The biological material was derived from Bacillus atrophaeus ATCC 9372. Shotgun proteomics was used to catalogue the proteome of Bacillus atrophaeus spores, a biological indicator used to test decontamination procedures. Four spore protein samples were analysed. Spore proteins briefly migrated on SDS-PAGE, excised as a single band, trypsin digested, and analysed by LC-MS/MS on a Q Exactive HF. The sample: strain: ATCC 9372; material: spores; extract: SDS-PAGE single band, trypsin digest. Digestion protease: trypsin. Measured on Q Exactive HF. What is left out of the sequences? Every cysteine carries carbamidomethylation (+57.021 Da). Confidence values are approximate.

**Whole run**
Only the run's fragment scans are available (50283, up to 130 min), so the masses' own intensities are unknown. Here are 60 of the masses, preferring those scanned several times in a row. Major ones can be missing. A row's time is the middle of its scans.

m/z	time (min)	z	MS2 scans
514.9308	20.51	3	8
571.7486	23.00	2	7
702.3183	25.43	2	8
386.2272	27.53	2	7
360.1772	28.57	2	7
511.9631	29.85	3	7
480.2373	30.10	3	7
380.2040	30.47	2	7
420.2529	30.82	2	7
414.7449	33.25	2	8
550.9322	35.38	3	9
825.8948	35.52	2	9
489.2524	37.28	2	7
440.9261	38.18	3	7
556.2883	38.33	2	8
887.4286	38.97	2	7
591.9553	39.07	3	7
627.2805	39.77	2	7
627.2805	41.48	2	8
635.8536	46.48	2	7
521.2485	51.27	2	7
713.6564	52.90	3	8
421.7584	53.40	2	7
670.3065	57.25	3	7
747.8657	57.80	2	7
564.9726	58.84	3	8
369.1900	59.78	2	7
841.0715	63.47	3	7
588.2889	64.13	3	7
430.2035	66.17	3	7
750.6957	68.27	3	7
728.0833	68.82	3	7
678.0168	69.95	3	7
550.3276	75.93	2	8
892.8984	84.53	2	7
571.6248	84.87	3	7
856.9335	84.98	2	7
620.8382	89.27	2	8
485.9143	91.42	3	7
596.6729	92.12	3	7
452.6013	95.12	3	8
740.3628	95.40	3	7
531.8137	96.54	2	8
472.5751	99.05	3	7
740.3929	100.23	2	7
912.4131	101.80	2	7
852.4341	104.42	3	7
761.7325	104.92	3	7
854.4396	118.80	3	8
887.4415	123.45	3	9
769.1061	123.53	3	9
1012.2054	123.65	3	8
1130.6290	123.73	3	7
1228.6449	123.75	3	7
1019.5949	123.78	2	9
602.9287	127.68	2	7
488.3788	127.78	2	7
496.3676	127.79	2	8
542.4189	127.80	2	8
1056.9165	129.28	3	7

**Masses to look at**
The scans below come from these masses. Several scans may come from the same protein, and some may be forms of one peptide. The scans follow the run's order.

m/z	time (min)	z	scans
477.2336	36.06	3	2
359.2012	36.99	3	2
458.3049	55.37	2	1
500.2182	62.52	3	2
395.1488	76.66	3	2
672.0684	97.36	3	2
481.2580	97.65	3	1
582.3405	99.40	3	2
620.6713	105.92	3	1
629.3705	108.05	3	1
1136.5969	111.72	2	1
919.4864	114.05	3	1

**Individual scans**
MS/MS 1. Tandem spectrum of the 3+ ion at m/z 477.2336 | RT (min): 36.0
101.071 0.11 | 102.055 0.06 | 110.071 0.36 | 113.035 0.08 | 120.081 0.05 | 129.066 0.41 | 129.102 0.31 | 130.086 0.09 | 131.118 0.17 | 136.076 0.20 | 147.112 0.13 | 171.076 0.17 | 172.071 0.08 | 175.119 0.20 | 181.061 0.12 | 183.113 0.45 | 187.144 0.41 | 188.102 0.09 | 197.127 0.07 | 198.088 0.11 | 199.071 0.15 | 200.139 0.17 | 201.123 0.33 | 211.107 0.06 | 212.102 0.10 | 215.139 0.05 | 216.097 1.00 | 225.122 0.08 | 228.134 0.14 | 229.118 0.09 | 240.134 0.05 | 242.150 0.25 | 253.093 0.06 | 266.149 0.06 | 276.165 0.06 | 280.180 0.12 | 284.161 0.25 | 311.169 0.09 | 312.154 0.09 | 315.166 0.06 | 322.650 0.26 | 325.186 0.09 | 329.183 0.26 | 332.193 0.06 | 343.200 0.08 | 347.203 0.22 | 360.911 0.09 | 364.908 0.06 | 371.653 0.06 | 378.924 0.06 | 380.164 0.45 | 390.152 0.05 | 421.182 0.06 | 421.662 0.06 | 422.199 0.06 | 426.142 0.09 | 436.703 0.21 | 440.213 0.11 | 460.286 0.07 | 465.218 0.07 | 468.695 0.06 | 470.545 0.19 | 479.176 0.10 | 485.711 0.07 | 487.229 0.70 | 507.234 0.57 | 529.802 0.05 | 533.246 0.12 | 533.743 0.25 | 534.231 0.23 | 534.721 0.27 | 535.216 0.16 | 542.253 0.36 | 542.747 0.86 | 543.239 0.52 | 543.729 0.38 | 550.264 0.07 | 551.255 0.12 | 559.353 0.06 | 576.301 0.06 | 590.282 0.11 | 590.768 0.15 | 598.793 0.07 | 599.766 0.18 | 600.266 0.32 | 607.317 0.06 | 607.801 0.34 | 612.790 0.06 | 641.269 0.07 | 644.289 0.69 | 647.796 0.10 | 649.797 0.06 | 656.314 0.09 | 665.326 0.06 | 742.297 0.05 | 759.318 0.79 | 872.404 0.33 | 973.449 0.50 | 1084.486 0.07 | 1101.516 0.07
Sequence: TNLQTIDHCATR
Match confidence: 0.99
Could also be: none
Fragment ions: 175.119 [y1], 276.165 [y2], 347.203 [y3], 507.234 [y4], 644.289 [y5], 322.650 [y5 2+], 759.318 [y6], 380.164 [y6 2+], 872.404 [y7], 436.703 [y7 2+], 973.449 [y8], 487.229 [y8 2+], 1101.516 [y9], 551.255 [y9 2+], 607.801 [y10 2+], 216.097 [b2], 329.183 [b3], 542.253 [b9 2+], 742.297 [y6-NH3], 371.653 [y6-NH3 2+], 1084.486 [y9-NH3], 542.747 [y9-NH3 2+], 598.793 [y10-H2O 2+], 656.314 [y11-NH3 2+], 198.088 [b2-H2O], 199.071 [b2-NH3], 311.169 [b3-H2O], 312.154 [b3-NH3], 440.213 [b4-NH3], 533.246 [b9-H2O 2+], 188.102 [a2], 187.144 [internal-TI-CO], 197.127 [internal-TI-H2O], 200.139 [internal-NL-CO], 201.123 [internal-ID-CO], 215.139 [internal-TI], 228.134 [internal-NL], 229.118 [internal-ID], 242.150 [internal-LQ], 253.093 [internal-DH], 325.186 [internal-LQT-H2O], 343.200 [internal-LQT], 101.071 [imm(Q)], 110.071 [imm(H)]

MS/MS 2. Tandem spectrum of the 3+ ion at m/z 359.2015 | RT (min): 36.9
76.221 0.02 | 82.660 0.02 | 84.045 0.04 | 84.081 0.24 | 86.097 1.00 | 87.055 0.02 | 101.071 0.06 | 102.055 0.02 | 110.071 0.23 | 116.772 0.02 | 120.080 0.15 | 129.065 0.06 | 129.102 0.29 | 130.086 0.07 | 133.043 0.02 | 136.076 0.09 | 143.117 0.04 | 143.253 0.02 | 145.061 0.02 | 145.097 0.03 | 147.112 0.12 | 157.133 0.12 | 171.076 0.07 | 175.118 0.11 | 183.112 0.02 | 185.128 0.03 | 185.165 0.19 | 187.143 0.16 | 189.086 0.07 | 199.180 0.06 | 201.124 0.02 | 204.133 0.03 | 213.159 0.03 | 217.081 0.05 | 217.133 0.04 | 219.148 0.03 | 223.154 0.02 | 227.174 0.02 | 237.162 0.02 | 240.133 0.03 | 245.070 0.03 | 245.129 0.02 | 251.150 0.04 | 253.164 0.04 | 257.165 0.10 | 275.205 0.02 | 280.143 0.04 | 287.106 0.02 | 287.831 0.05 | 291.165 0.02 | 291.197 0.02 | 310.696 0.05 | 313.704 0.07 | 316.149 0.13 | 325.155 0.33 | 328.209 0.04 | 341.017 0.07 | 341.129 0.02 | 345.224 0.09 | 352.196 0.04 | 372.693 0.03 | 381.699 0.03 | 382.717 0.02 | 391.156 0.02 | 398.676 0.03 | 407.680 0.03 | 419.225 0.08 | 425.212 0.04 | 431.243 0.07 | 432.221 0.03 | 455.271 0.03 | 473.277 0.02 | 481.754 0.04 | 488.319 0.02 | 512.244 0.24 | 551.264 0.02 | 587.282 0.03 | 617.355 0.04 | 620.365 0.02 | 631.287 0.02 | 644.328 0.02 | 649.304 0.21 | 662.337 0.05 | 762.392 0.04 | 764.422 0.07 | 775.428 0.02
Sequence: LVTLHSSYR
Match confidence: 0.99
Could also be: none
Fragment ions: 175.118 [y1], 425.212 [y3], 512.244 [y4], 649.304 [y5], 325.155 [y5 2+], 762.392 [y6], 381.699 [y6 2+], 432.221 [y7 2+], 481.754 [y8 2+], 213.159 [b2], 631.287 [y5-H2O], 316.149 [y5-H2O 2+], 372.693 [y6-H2O 2+], 185.165 [a2], 183.112 [internal-VT-H2O], 201.124 [internal-VT], 223.154 [internal-LH-CO], 251.150 [internal-LH], 352.196 [internal-TLH], 86.097 [imm(L/I)], 110.071 [imm(H)], 136.076 [imm(Y)]

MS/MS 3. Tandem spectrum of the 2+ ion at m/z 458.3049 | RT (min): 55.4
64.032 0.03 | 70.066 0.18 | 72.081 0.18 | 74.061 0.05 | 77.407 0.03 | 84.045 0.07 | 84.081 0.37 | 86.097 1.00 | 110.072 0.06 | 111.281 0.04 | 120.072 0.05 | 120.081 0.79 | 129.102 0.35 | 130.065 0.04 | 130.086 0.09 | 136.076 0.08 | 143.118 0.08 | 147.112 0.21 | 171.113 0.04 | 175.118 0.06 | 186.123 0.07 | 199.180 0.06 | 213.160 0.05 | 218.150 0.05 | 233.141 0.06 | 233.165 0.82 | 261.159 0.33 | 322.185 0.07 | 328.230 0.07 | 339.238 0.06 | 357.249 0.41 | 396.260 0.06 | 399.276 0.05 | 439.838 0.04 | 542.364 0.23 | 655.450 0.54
Sequence: FLIGKPLK
Match confidence: 0.95
Could also be: none
Fragment ions: 147.112 [y1], 357.249 [y3], 542.364 [y5], 655.450 [y6], 328.230 [y6 2+], 261.159 [b2], 129.102 [y1-H2O], 130.086 [y1-NH3], 339.238 [y3-H2O], 233.165 [a2], 143.118 [internal-IG-CO], 171.113 [internal-IG], 186.123 [internal-GK], 396.260 [internal-IGKP], 70.066 [imm(P)], 84.081 [imm(K-NH3)], 86.097 [imm(L/I)], 120.081 [imm(F)]

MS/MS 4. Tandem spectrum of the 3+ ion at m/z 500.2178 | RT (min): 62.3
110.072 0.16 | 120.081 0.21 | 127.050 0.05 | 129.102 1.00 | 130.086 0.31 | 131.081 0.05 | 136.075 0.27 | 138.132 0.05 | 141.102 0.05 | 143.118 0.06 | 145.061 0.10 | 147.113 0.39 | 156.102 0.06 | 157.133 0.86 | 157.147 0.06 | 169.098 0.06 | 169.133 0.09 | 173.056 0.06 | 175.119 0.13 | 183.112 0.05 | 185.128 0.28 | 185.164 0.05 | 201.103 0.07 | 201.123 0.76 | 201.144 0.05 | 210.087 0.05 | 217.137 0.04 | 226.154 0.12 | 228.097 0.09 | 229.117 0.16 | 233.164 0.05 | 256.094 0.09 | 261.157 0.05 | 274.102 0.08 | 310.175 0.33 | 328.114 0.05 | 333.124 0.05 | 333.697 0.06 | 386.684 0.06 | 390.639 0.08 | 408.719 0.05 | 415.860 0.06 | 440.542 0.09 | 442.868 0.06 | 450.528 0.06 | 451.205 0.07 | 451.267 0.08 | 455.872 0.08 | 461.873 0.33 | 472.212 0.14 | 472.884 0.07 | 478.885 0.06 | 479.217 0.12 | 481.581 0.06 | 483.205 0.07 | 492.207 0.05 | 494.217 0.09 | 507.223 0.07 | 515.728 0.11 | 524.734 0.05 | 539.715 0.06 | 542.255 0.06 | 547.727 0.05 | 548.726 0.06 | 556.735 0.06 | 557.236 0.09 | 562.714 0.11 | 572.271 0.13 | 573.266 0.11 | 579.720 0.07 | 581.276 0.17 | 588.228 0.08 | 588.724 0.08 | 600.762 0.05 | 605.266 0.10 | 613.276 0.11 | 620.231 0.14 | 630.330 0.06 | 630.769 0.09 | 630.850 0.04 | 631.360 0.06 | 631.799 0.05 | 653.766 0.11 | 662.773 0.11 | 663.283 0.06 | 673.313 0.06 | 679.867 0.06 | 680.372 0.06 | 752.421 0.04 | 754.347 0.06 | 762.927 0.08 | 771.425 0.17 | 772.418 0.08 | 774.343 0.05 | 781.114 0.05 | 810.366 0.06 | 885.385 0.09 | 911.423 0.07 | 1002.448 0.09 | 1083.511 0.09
Sequence: not identified

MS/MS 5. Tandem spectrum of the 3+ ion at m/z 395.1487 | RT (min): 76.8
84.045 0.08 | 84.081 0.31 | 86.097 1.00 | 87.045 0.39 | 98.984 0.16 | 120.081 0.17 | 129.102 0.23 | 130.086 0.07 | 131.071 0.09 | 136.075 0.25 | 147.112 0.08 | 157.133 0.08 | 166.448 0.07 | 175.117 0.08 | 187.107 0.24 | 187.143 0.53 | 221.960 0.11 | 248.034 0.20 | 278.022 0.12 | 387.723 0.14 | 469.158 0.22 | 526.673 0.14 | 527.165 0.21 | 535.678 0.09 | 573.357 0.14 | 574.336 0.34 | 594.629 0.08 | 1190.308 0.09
Sequence: unidentified

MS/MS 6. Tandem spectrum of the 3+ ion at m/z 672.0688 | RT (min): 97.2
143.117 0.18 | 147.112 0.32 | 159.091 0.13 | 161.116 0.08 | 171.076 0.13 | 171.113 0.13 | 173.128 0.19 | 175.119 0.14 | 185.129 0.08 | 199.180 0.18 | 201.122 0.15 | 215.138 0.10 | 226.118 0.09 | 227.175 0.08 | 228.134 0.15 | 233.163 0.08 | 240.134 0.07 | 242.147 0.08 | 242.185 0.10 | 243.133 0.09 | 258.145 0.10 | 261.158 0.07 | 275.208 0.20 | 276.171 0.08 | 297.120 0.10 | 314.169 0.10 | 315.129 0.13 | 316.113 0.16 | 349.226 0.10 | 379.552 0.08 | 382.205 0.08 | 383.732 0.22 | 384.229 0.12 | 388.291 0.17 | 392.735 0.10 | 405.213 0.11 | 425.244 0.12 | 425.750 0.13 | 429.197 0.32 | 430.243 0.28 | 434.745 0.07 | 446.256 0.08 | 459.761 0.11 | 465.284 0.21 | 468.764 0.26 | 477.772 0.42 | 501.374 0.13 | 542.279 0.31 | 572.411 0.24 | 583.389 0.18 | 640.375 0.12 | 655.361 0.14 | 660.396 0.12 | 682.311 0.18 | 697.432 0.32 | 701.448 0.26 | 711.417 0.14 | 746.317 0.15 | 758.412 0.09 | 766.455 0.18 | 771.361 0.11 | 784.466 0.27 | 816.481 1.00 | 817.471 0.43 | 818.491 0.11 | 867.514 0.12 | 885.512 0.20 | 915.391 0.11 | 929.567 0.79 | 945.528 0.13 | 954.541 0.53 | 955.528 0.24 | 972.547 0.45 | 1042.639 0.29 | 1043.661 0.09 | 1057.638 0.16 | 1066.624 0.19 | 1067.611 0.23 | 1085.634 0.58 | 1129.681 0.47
Sequence: LRLTVNSTSLIDEALLKK
Match confidence: 0.98
Could also be: none
Fragment ions: 147.112 [y1], 275.208 [y2], 388.291 [y3], 501.374 [y4], 572.411 [y5], 701.448 [y6], 816.481 [y7], 929.567 [y8], 465.284 [y8 2+], 1042.639 [y9], 1129.681 [y10], 583.389 [b5], 697.432 [b6], 349.226 [b6 2+], 784.466 [b7], 392.735 [b7 2+], 885.512 [b8], 972.547 [b9], 1085.634 [b10], 766.455 [b7-H2O], 383.732 [b7-H2O 2+], 384.229 [b7-NH3 2+], 434.745 [b8-NH3 2+], 954.541 [b9-H2O], 955.528 [b9-NH3], 477.772 [b9-H2O 2+], 1067.611 [b10-H2O], 1057.638 [a10], 173.128 [internal-TV-CO], 185.129 [internal-AL], 199.180 [internal-LI-CO], 201.122 [internal-TV], 215.138 [internal-LT], 227.175 [internal-LI], 242.185 [internal-LK], 314.169 [internal-EAL], 316.113 [internal-DEA], 429.197 [internal-IDEA]

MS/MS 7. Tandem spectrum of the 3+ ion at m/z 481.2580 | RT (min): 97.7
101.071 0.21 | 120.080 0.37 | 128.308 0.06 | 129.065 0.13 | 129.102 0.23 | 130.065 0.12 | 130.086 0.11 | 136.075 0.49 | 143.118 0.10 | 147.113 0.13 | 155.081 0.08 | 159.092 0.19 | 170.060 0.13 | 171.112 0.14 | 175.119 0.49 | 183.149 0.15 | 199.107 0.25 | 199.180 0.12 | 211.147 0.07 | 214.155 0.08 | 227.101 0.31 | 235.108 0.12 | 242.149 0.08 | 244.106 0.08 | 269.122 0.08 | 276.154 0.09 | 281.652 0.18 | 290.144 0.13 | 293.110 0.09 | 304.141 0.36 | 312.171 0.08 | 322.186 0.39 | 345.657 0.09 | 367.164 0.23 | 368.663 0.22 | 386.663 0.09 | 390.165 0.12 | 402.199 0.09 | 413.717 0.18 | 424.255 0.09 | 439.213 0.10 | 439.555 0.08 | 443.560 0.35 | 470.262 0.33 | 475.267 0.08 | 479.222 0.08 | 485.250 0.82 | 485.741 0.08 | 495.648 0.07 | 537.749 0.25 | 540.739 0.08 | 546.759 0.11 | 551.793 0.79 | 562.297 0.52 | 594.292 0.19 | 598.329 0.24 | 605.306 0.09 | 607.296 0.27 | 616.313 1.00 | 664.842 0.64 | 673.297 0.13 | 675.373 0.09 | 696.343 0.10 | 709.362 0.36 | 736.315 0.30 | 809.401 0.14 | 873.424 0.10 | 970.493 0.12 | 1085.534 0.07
Sequence: LPEYLGFFSGRR
Match confidence: 0.99
Could also be: none
Fragment ions: 175.119 [y1], 475.267 [y4], 413.717 [y7 2+], 470.262 [y8 2+], 551.793 [y9 2+], 616.313 [y10 2+], 664.842 [y11 2+], 443.560 [y11 3+], 211.147 [b2], 605.306 [y5-NH3], 809.401 [y7-NH3], 598.329 [b5-H2O], 183.149 [a2], 390.165 [internal-PEY], 120.080 [imm(F)], 136.075 [imm(Y)]

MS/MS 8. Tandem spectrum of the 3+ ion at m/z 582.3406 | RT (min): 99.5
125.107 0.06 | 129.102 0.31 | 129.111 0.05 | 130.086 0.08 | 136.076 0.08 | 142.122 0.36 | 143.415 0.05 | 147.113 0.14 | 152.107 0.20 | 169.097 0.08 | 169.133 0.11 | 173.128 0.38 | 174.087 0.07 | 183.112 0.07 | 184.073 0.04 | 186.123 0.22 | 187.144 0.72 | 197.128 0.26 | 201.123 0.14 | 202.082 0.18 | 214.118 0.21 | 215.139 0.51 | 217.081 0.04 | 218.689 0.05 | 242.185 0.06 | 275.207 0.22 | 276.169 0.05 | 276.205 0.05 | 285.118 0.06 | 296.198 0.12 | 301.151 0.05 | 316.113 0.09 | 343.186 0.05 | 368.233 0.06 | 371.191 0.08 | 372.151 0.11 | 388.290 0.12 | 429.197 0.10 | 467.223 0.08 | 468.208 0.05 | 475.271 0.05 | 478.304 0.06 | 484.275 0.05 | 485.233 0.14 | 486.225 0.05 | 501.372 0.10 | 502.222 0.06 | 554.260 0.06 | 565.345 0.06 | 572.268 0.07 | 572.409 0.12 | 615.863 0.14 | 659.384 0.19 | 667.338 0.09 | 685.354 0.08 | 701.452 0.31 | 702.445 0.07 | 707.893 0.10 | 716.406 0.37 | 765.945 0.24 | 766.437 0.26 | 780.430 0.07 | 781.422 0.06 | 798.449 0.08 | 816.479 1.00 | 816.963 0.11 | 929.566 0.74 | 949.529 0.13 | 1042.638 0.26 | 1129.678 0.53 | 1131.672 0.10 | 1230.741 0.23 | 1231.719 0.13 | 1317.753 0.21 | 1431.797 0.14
Relative to scan 6, the neutral mass is about 269.18 Da lighter. The peaks in common include that scan's y3, y4, y5, y6, y7, y8, y9 and y10.
Sequence: LTVNSTSLIDEALLKK
Match confidence: 0.99
Could also be: none
Fragment ions: 147.113 [y1], 275.207 [y2], 388.290 [y3], 501.372 [y4], 572.409 [y5], 701.452 [y6], 816.479 [y7], 929.566 [y8], 1042.638 [y9], 1129.678 [y10], 565.345 [y10 2+], 1230.741 [y11], 615.863 [y11 2+], 1317.753 [y12], 659.384 [y12 2+], 1431.797 [y13], 716.406 [y13 2+], 765.945 [y14 2+], 215.139 [b2], 129.102 [y1-H2O], 130.086 [y1-NH3], 707.893 [y13-NH3 2+], 197.128 [b2-H2O], 296.198 [b3-H2O], 685.354 [b7-H2O], 187.144 [a2], 173.128 [internal-TV-CO], 174.087 [internal-NS-CO], 183.112 [internal-TV-H2O], 186.123 [internal-VN-CO], 201.123 [internal-TV], 202.082 [internal-NS], 214.118 [internal-VN], 242.185 [internal-LK], 301.151 [internal-VNS], 316.113 [internal-DEA], 429.197 [internal-IDEA]

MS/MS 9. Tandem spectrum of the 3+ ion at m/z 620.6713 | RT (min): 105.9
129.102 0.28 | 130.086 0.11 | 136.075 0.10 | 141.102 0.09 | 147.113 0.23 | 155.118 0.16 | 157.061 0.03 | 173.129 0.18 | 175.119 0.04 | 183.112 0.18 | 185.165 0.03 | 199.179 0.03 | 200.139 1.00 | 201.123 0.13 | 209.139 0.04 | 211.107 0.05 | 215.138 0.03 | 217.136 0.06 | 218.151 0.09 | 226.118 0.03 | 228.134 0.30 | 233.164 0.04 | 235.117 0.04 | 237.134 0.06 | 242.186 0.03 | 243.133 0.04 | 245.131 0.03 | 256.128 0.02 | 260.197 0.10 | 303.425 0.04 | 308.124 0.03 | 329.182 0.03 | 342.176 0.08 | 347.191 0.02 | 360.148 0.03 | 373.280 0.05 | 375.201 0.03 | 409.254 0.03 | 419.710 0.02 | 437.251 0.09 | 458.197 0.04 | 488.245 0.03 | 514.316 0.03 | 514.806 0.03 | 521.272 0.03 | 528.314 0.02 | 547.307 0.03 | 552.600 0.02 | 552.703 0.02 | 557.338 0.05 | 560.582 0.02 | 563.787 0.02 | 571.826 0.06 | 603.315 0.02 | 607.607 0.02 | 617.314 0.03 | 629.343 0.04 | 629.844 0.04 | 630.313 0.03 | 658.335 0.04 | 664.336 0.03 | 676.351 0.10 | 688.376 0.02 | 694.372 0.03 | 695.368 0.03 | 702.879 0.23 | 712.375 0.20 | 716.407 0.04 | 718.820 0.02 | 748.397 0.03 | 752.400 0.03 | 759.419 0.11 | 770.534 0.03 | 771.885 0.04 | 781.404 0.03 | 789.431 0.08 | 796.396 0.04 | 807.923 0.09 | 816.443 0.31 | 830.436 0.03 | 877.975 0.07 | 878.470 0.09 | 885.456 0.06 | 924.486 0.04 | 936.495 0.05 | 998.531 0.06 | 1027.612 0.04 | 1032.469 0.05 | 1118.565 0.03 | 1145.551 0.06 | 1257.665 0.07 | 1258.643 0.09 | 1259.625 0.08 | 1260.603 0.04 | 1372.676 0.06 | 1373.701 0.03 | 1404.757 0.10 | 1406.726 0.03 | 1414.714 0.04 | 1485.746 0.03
Sequence: SLVHPFDKFLETVEAK
Match confidence: 0.99
Could also be: none
Fragment ions: 147.113 [y1], 218.151 [y2], 347.191 [y3], 547.307 [y5], 676.351 [y6], 789.431 [y7], 936.495 [y8], 712.375 [y12 2+], 830.436 [y14 2+], 201.123 [b2], 437.251 [b4], 796.396 [b7], 924.486 [b8], 1414.714 [b12], 129.102 [y1-H2O], 130.086 [y1-NH3], 200.139 [y2-H2O], 329.182 [y3-H2O], 658.335 [y6-H2O], 1406.726 [y12-NH3], 877.975 [y15-H2O 2+], 878.470 [y15-NH3 2+], 183.112 [b2-H2O], 748.397 [b13-H2O 2+], 173.129 [a2], 409.254 [a4], 488.245 [internal-PFDK]

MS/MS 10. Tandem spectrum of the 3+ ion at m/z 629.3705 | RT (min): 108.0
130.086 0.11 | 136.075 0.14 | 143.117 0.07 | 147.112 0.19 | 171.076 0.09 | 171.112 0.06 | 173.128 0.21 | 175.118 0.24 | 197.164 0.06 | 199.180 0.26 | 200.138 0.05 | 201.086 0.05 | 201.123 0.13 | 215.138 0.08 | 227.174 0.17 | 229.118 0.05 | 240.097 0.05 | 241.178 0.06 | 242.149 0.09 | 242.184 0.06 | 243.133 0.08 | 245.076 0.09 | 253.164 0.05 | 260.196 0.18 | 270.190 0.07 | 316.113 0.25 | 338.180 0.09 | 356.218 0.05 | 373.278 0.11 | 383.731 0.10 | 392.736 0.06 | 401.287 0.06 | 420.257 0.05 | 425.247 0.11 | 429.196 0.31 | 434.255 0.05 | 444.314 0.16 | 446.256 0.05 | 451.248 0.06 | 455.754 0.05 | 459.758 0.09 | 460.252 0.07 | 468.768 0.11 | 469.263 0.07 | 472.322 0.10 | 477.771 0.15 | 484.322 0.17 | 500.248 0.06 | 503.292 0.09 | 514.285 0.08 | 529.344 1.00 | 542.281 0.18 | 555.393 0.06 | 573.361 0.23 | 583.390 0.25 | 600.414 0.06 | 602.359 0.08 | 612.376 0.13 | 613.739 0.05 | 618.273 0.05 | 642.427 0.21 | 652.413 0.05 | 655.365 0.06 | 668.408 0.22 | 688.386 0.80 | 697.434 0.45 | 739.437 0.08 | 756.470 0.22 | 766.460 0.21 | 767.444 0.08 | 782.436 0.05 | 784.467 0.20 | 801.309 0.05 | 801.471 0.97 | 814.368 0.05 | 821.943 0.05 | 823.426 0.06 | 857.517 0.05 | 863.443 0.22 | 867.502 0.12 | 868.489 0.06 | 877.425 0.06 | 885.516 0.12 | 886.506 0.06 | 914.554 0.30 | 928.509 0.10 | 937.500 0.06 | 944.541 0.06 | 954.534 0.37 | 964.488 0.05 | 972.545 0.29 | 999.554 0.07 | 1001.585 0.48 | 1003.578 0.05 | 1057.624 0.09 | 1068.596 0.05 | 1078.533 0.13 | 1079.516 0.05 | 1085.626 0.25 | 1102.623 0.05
Compared with scan 6, the neutral mass is about 128.09 Da lighter. Recurring here: that scan's b5, b6, b7, b7 2+, b8, b9, b10 and y1. Shifted by that mass: that scan's y3 to 260.196 (y2 here), y4 to 373.278 (y3 here), y5 to 444.314 (y4 here), y6 to 573.361 (y5 here), y7 to 688.386 (y6 here).
Sequence: LRLTVNSTSLIDEALLK
Match confidence: 0.99
Could also be: none
Fragment ions: 147.112 [y1], 260.196 [y2], 373.278 [y3], 444.314 [y4], 573.361 [y5], 688.386 [y6], 801.471 [y7], 914.554 [y8], 1001.585 [y9], 1102.623 [y10], 270.190 [b2], 484.322 [b4], 583.390 [b5], 697.434 [b6], 784.467 [b7], 392.736 [b7 2+], 885.516 [b8], 972.545 [b9], 1085.626 [b10], 130.086 [y1-NH3], 242.184 [y2-H2O], 253.164 [b2-NH3], 766.460 [b7-H2O], 767.444 [b7-NH3], 383.731 [b7-H2O 2+], 867.502 [b8-H2O], 868.489 [b8-NH3], 434.255 [b8-H2O 2+], 954.534 [b9-H2O], 477.771 [b9-H2O 2+], 1068.596 [b10-NH3], 555.393 [a5], 756.470 [a7], 857.517 [a8], 173.128 [internal-TV-CO], 201.086 [internal-EA], 201.123 [internal-TV], 215.138 [internal-LT], 229.118 [internal-ID], 245.076 [internal-DE], 316.113 [internal-DEA], 429.196 [internal-IDEA]
Further peaks fit a co-eluting peptide: ILEIVDKNTPMLEAFR (3+, m/z 630.34): 175.118 [y1], 227.174 [b2], 356.218 [b3], 863.443 [y7], 964.488 [y8], 1078.533 [y9]

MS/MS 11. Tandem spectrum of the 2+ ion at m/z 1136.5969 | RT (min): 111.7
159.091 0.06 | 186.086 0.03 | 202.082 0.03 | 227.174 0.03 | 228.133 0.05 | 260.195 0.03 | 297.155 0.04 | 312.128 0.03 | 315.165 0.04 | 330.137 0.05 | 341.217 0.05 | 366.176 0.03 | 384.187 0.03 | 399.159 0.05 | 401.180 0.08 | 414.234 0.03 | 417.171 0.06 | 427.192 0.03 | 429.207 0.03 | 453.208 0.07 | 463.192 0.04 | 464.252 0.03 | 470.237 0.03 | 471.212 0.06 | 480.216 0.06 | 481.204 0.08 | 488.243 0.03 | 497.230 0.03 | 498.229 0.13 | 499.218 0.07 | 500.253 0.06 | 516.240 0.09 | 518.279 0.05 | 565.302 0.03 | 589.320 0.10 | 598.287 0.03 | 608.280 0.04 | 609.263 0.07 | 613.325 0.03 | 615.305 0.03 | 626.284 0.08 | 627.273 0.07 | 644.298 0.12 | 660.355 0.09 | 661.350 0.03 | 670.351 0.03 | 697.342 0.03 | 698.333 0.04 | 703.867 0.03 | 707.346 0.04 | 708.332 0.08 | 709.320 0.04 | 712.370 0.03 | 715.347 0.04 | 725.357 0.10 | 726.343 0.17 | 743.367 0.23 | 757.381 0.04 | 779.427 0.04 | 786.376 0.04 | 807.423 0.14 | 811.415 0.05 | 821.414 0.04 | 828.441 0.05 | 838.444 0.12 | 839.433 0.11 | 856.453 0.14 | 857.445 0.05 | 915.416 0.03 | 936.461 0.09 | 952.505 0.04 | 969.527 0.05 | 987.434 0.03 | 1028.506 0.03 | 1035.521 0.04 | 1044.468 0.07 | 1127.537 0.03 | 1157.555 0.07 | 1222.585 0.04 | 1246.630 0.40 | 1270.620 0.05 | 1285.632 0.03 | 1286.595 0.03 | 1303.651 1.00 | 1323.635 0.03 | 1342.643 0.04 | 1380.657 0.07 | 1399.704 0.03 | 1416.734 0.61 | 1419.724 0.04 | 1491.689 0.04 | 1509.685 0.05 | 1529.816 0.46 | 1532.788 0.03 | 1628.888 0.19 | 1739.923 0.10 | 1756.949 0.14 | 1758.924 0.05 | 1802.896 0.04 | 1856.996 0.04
Sequence: AGSNSVQVIIGPNVEFAAEELK
Match confidence: 0.99
Could also be: none
Fragment ions: 260.195 [y2], 518.279 [y4], 589.320 [y5], 660.355 [y6], 807.423 [y7], 936.461 [y8], 1035.521 [y9], 1246.630 [y11], 1303.651 [y12], 1416.734 [y13], 1529.816 [y14], 1628.888 [y15], 1756.949 [y16], 330.137 [b4], 417.171 [b5], 516.240 [b6], 644.298 [b7], 743.367 [b8], 856.453 [b9], 969.527 [b10], 615.305 [y11-NH3 2+], 1285.632 [y12-H2O], 1399.704 [y13-NH3], 1739.923 [y16-NH3], 312.128 [b4-H2O], 399.159 [b5-H2O], 498.229 [b6-H2O], 499.218 [b6-NH3], 626.284 [b7-H2O], 627.273 [b7-NH3], 725.357 [b8-H2O], 726.343 [b8-NH3], 838.444 [b9-H2O], 839.433 [b9-NH3], 952.505 [b10-NH3], 488.243 [a6], 202.082 [internal-SN], 227.174 [internal-II], 228.133 [internal-VQ], 297.155 [internal-SVQ-H2O], 315.165 [internal-SVQ], 341.217 [internal-QVI], 414.234 [internal-SVQV], 429.207 [internal-NSVQ]

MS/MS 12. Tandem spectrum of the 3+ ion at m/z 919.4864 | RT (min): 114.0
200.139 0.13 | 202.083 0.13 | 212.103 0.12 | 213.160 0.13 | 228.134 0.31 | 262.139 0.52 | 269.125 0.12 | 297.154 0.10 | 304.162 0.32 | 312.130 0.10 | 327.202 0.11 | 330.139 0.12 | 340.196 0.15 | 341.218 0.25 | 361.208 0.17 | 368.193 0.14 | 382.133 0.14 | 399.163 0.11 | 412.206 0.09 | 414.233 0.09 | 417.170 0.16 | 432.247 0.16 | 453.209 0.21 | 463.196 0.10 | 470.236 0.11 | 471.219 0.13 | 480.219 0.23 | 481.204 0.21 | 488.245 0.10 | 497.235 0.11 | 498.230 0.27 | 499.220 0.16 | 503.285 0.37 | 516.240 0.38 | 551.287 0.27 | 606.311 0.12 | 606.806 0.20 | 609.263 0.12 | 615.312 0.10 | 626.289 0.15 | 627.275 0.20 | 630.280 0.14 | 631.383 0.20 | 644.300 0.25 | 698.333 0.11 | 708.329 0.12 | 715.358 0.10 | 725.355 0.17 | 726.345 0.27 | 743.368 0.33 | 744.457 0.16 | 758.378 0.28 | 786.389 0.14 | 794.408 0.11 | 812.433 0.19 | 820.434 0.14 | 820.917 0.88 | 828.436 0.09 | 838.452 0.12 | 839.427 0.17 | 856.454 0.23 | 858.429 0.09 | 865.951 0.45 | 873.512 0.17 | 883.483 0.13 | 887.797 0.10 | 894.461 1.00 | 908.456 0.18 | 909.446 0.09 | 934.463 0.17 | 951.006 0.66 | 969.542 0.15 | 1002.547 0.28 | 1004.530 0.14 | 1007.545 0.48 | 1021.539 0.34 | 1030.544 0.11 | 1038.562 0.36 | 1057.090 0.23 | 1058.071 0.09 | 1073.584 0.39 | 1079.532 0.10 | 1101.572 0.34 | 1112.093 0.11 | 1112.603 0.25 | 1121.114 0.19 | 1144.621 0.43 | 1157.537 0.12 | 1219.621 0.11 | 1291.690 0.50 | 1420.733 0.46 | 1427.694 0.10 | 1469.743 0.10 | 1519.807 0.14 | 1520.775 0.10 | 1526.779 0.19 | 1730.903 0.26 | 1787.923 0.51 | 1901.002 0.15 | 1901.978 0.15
Compared with scan 11, the neutral mass is about 484.26 Da heavier. The peaks in common include scan 11's b4, b5, b6, b7, b8, b9 and b10. Moved by the same mass: that scan's y2 to 744.457 (y7 here), y4 to 1002.547 (y9 here), y5 to 1073.584 (y10 here), y6 to 1144.621 (y11 here), y7 to 1291.690 (y12 here).
Sequence: AGSNSVQVIIGPNVEFAAEELKAAVKD
Match confidence: 0.99
Could also be: none
Fragment ions: 262.139 [y2], 361.208 [y3], 432.247 [y4], 503.285 [y5], 631.383 [y6], 744.457 [y7], 873.512 [y8], 1002.547 [y9], 1073.584 [y10], 1144.621 [y11], 1291.690 [y12], 1420.733 [y13], 1519.807 [y14], 1730.903 [y16], 865.951 [y16 2+], 1787.923 [y17], 894.461 [y17 2+], 1901.002 [y18], 951.006 [y18 2+], 1007.545 [y19 2+], 1057.090 [y20 2+], 1121.114 [y21 2+], 330.139 [b4], 417.170 [b5], 516.240 [b6], 644.300 [b7], 743.368 [b8], 856.454 [b9], 969.542 [b10], 414.233 [y4-H2O], 1112.093 [y21-H2O 2+], 1112.603 [y21-NH3 2+], 312.130 [b4-H2O], 399.163 [b5-H2O], 498.230 [b6-H2O], 499.220 [b6-NH3], 626.289 [b7-H2O], 627.275 [b7-NH3], 725.355 [b8-H2O], 726.345 [b8-NH3], 838.452 [b9-H2O], 839.427 [b9-NH3], 488.245 [a6], 200.139 [internal-KA], 202.083 [internal-SN], 212.103 [internal-PN], 213.160 [internal-VI], 228.134 [internal-VQ], 269.125 [internal-GPN], 327.202 [internal-VQV], 341.218 [internal-QVI], 368.193 [internal-GPNV]

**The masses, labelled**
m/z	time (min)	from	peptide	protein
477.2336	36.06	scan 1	TNLQTIDHCATR	PTS system N-acetylglucosamine-specific transporter subunit IICB (A0ABM5LU30)
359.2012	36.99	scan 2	LVTLHSSYR	Metabolite transporter (A0ABM5M4J4)
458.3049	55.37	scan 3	FLIGKPLK	Metabolite transporter (A0ABM5M4J4)
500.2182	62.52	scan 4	unknown	-
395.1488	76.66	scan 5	unknown	-
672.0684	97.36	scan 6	LRLTVNSTSLIDEALLKK	PTS system N-acetylglucosamine-specific transporter subunit IICB (A0ABM5LU30)
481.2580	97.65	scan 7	LPEYLGFFSGRR	PTS system N-acetylglucosamine-specific transporter subunit IICB (A0ABM5LU30)
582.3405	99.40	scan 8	LTVNSTSLIDEALLKK	PTS system N-acetylglucosamine-specific transporter subunit IICB (A0ABM5LU30)
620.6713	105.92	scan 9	SLVHPFDKFLETVEAK	Metabolite transporter (A0ABM5M4J4)
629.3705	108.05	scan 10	LRLTVNSTSLIDEALLK	PTS system N-acetylglucosamine-specific transporter subunit IICB (A0ABM5LU30)
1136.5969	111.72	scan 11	AGSNSVQVIIGPNVEFAAEELK	PTS system N-acetylglucosamine-specific transporter subunit IICB (A0ABM5LU30)
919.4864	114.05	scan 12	AGSNSVQVIIGPNVEFAAEELKAAVKD	PTS system N-acetylglucosamine-specific transporter subunit IICB (A0ABM5LU30)

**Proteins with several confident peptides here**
- Scans 1, 6, 7, 8, 10, 11 and 12: 7 peptides of PTS system N-acetylglucosamine-specific transporter subunit IICB (BATR1942_01455, A0ABM5LU30). These scans cover residues 118-129, 389-418 and 427-453 of its 453 residues.
- Scans 2, 3 and 9: 3 peptides of Metabolite transporter (BATR1942_20890, A0ABM5M4J4). These scans cover residues 8-15 and 528-552 of its 606 residues.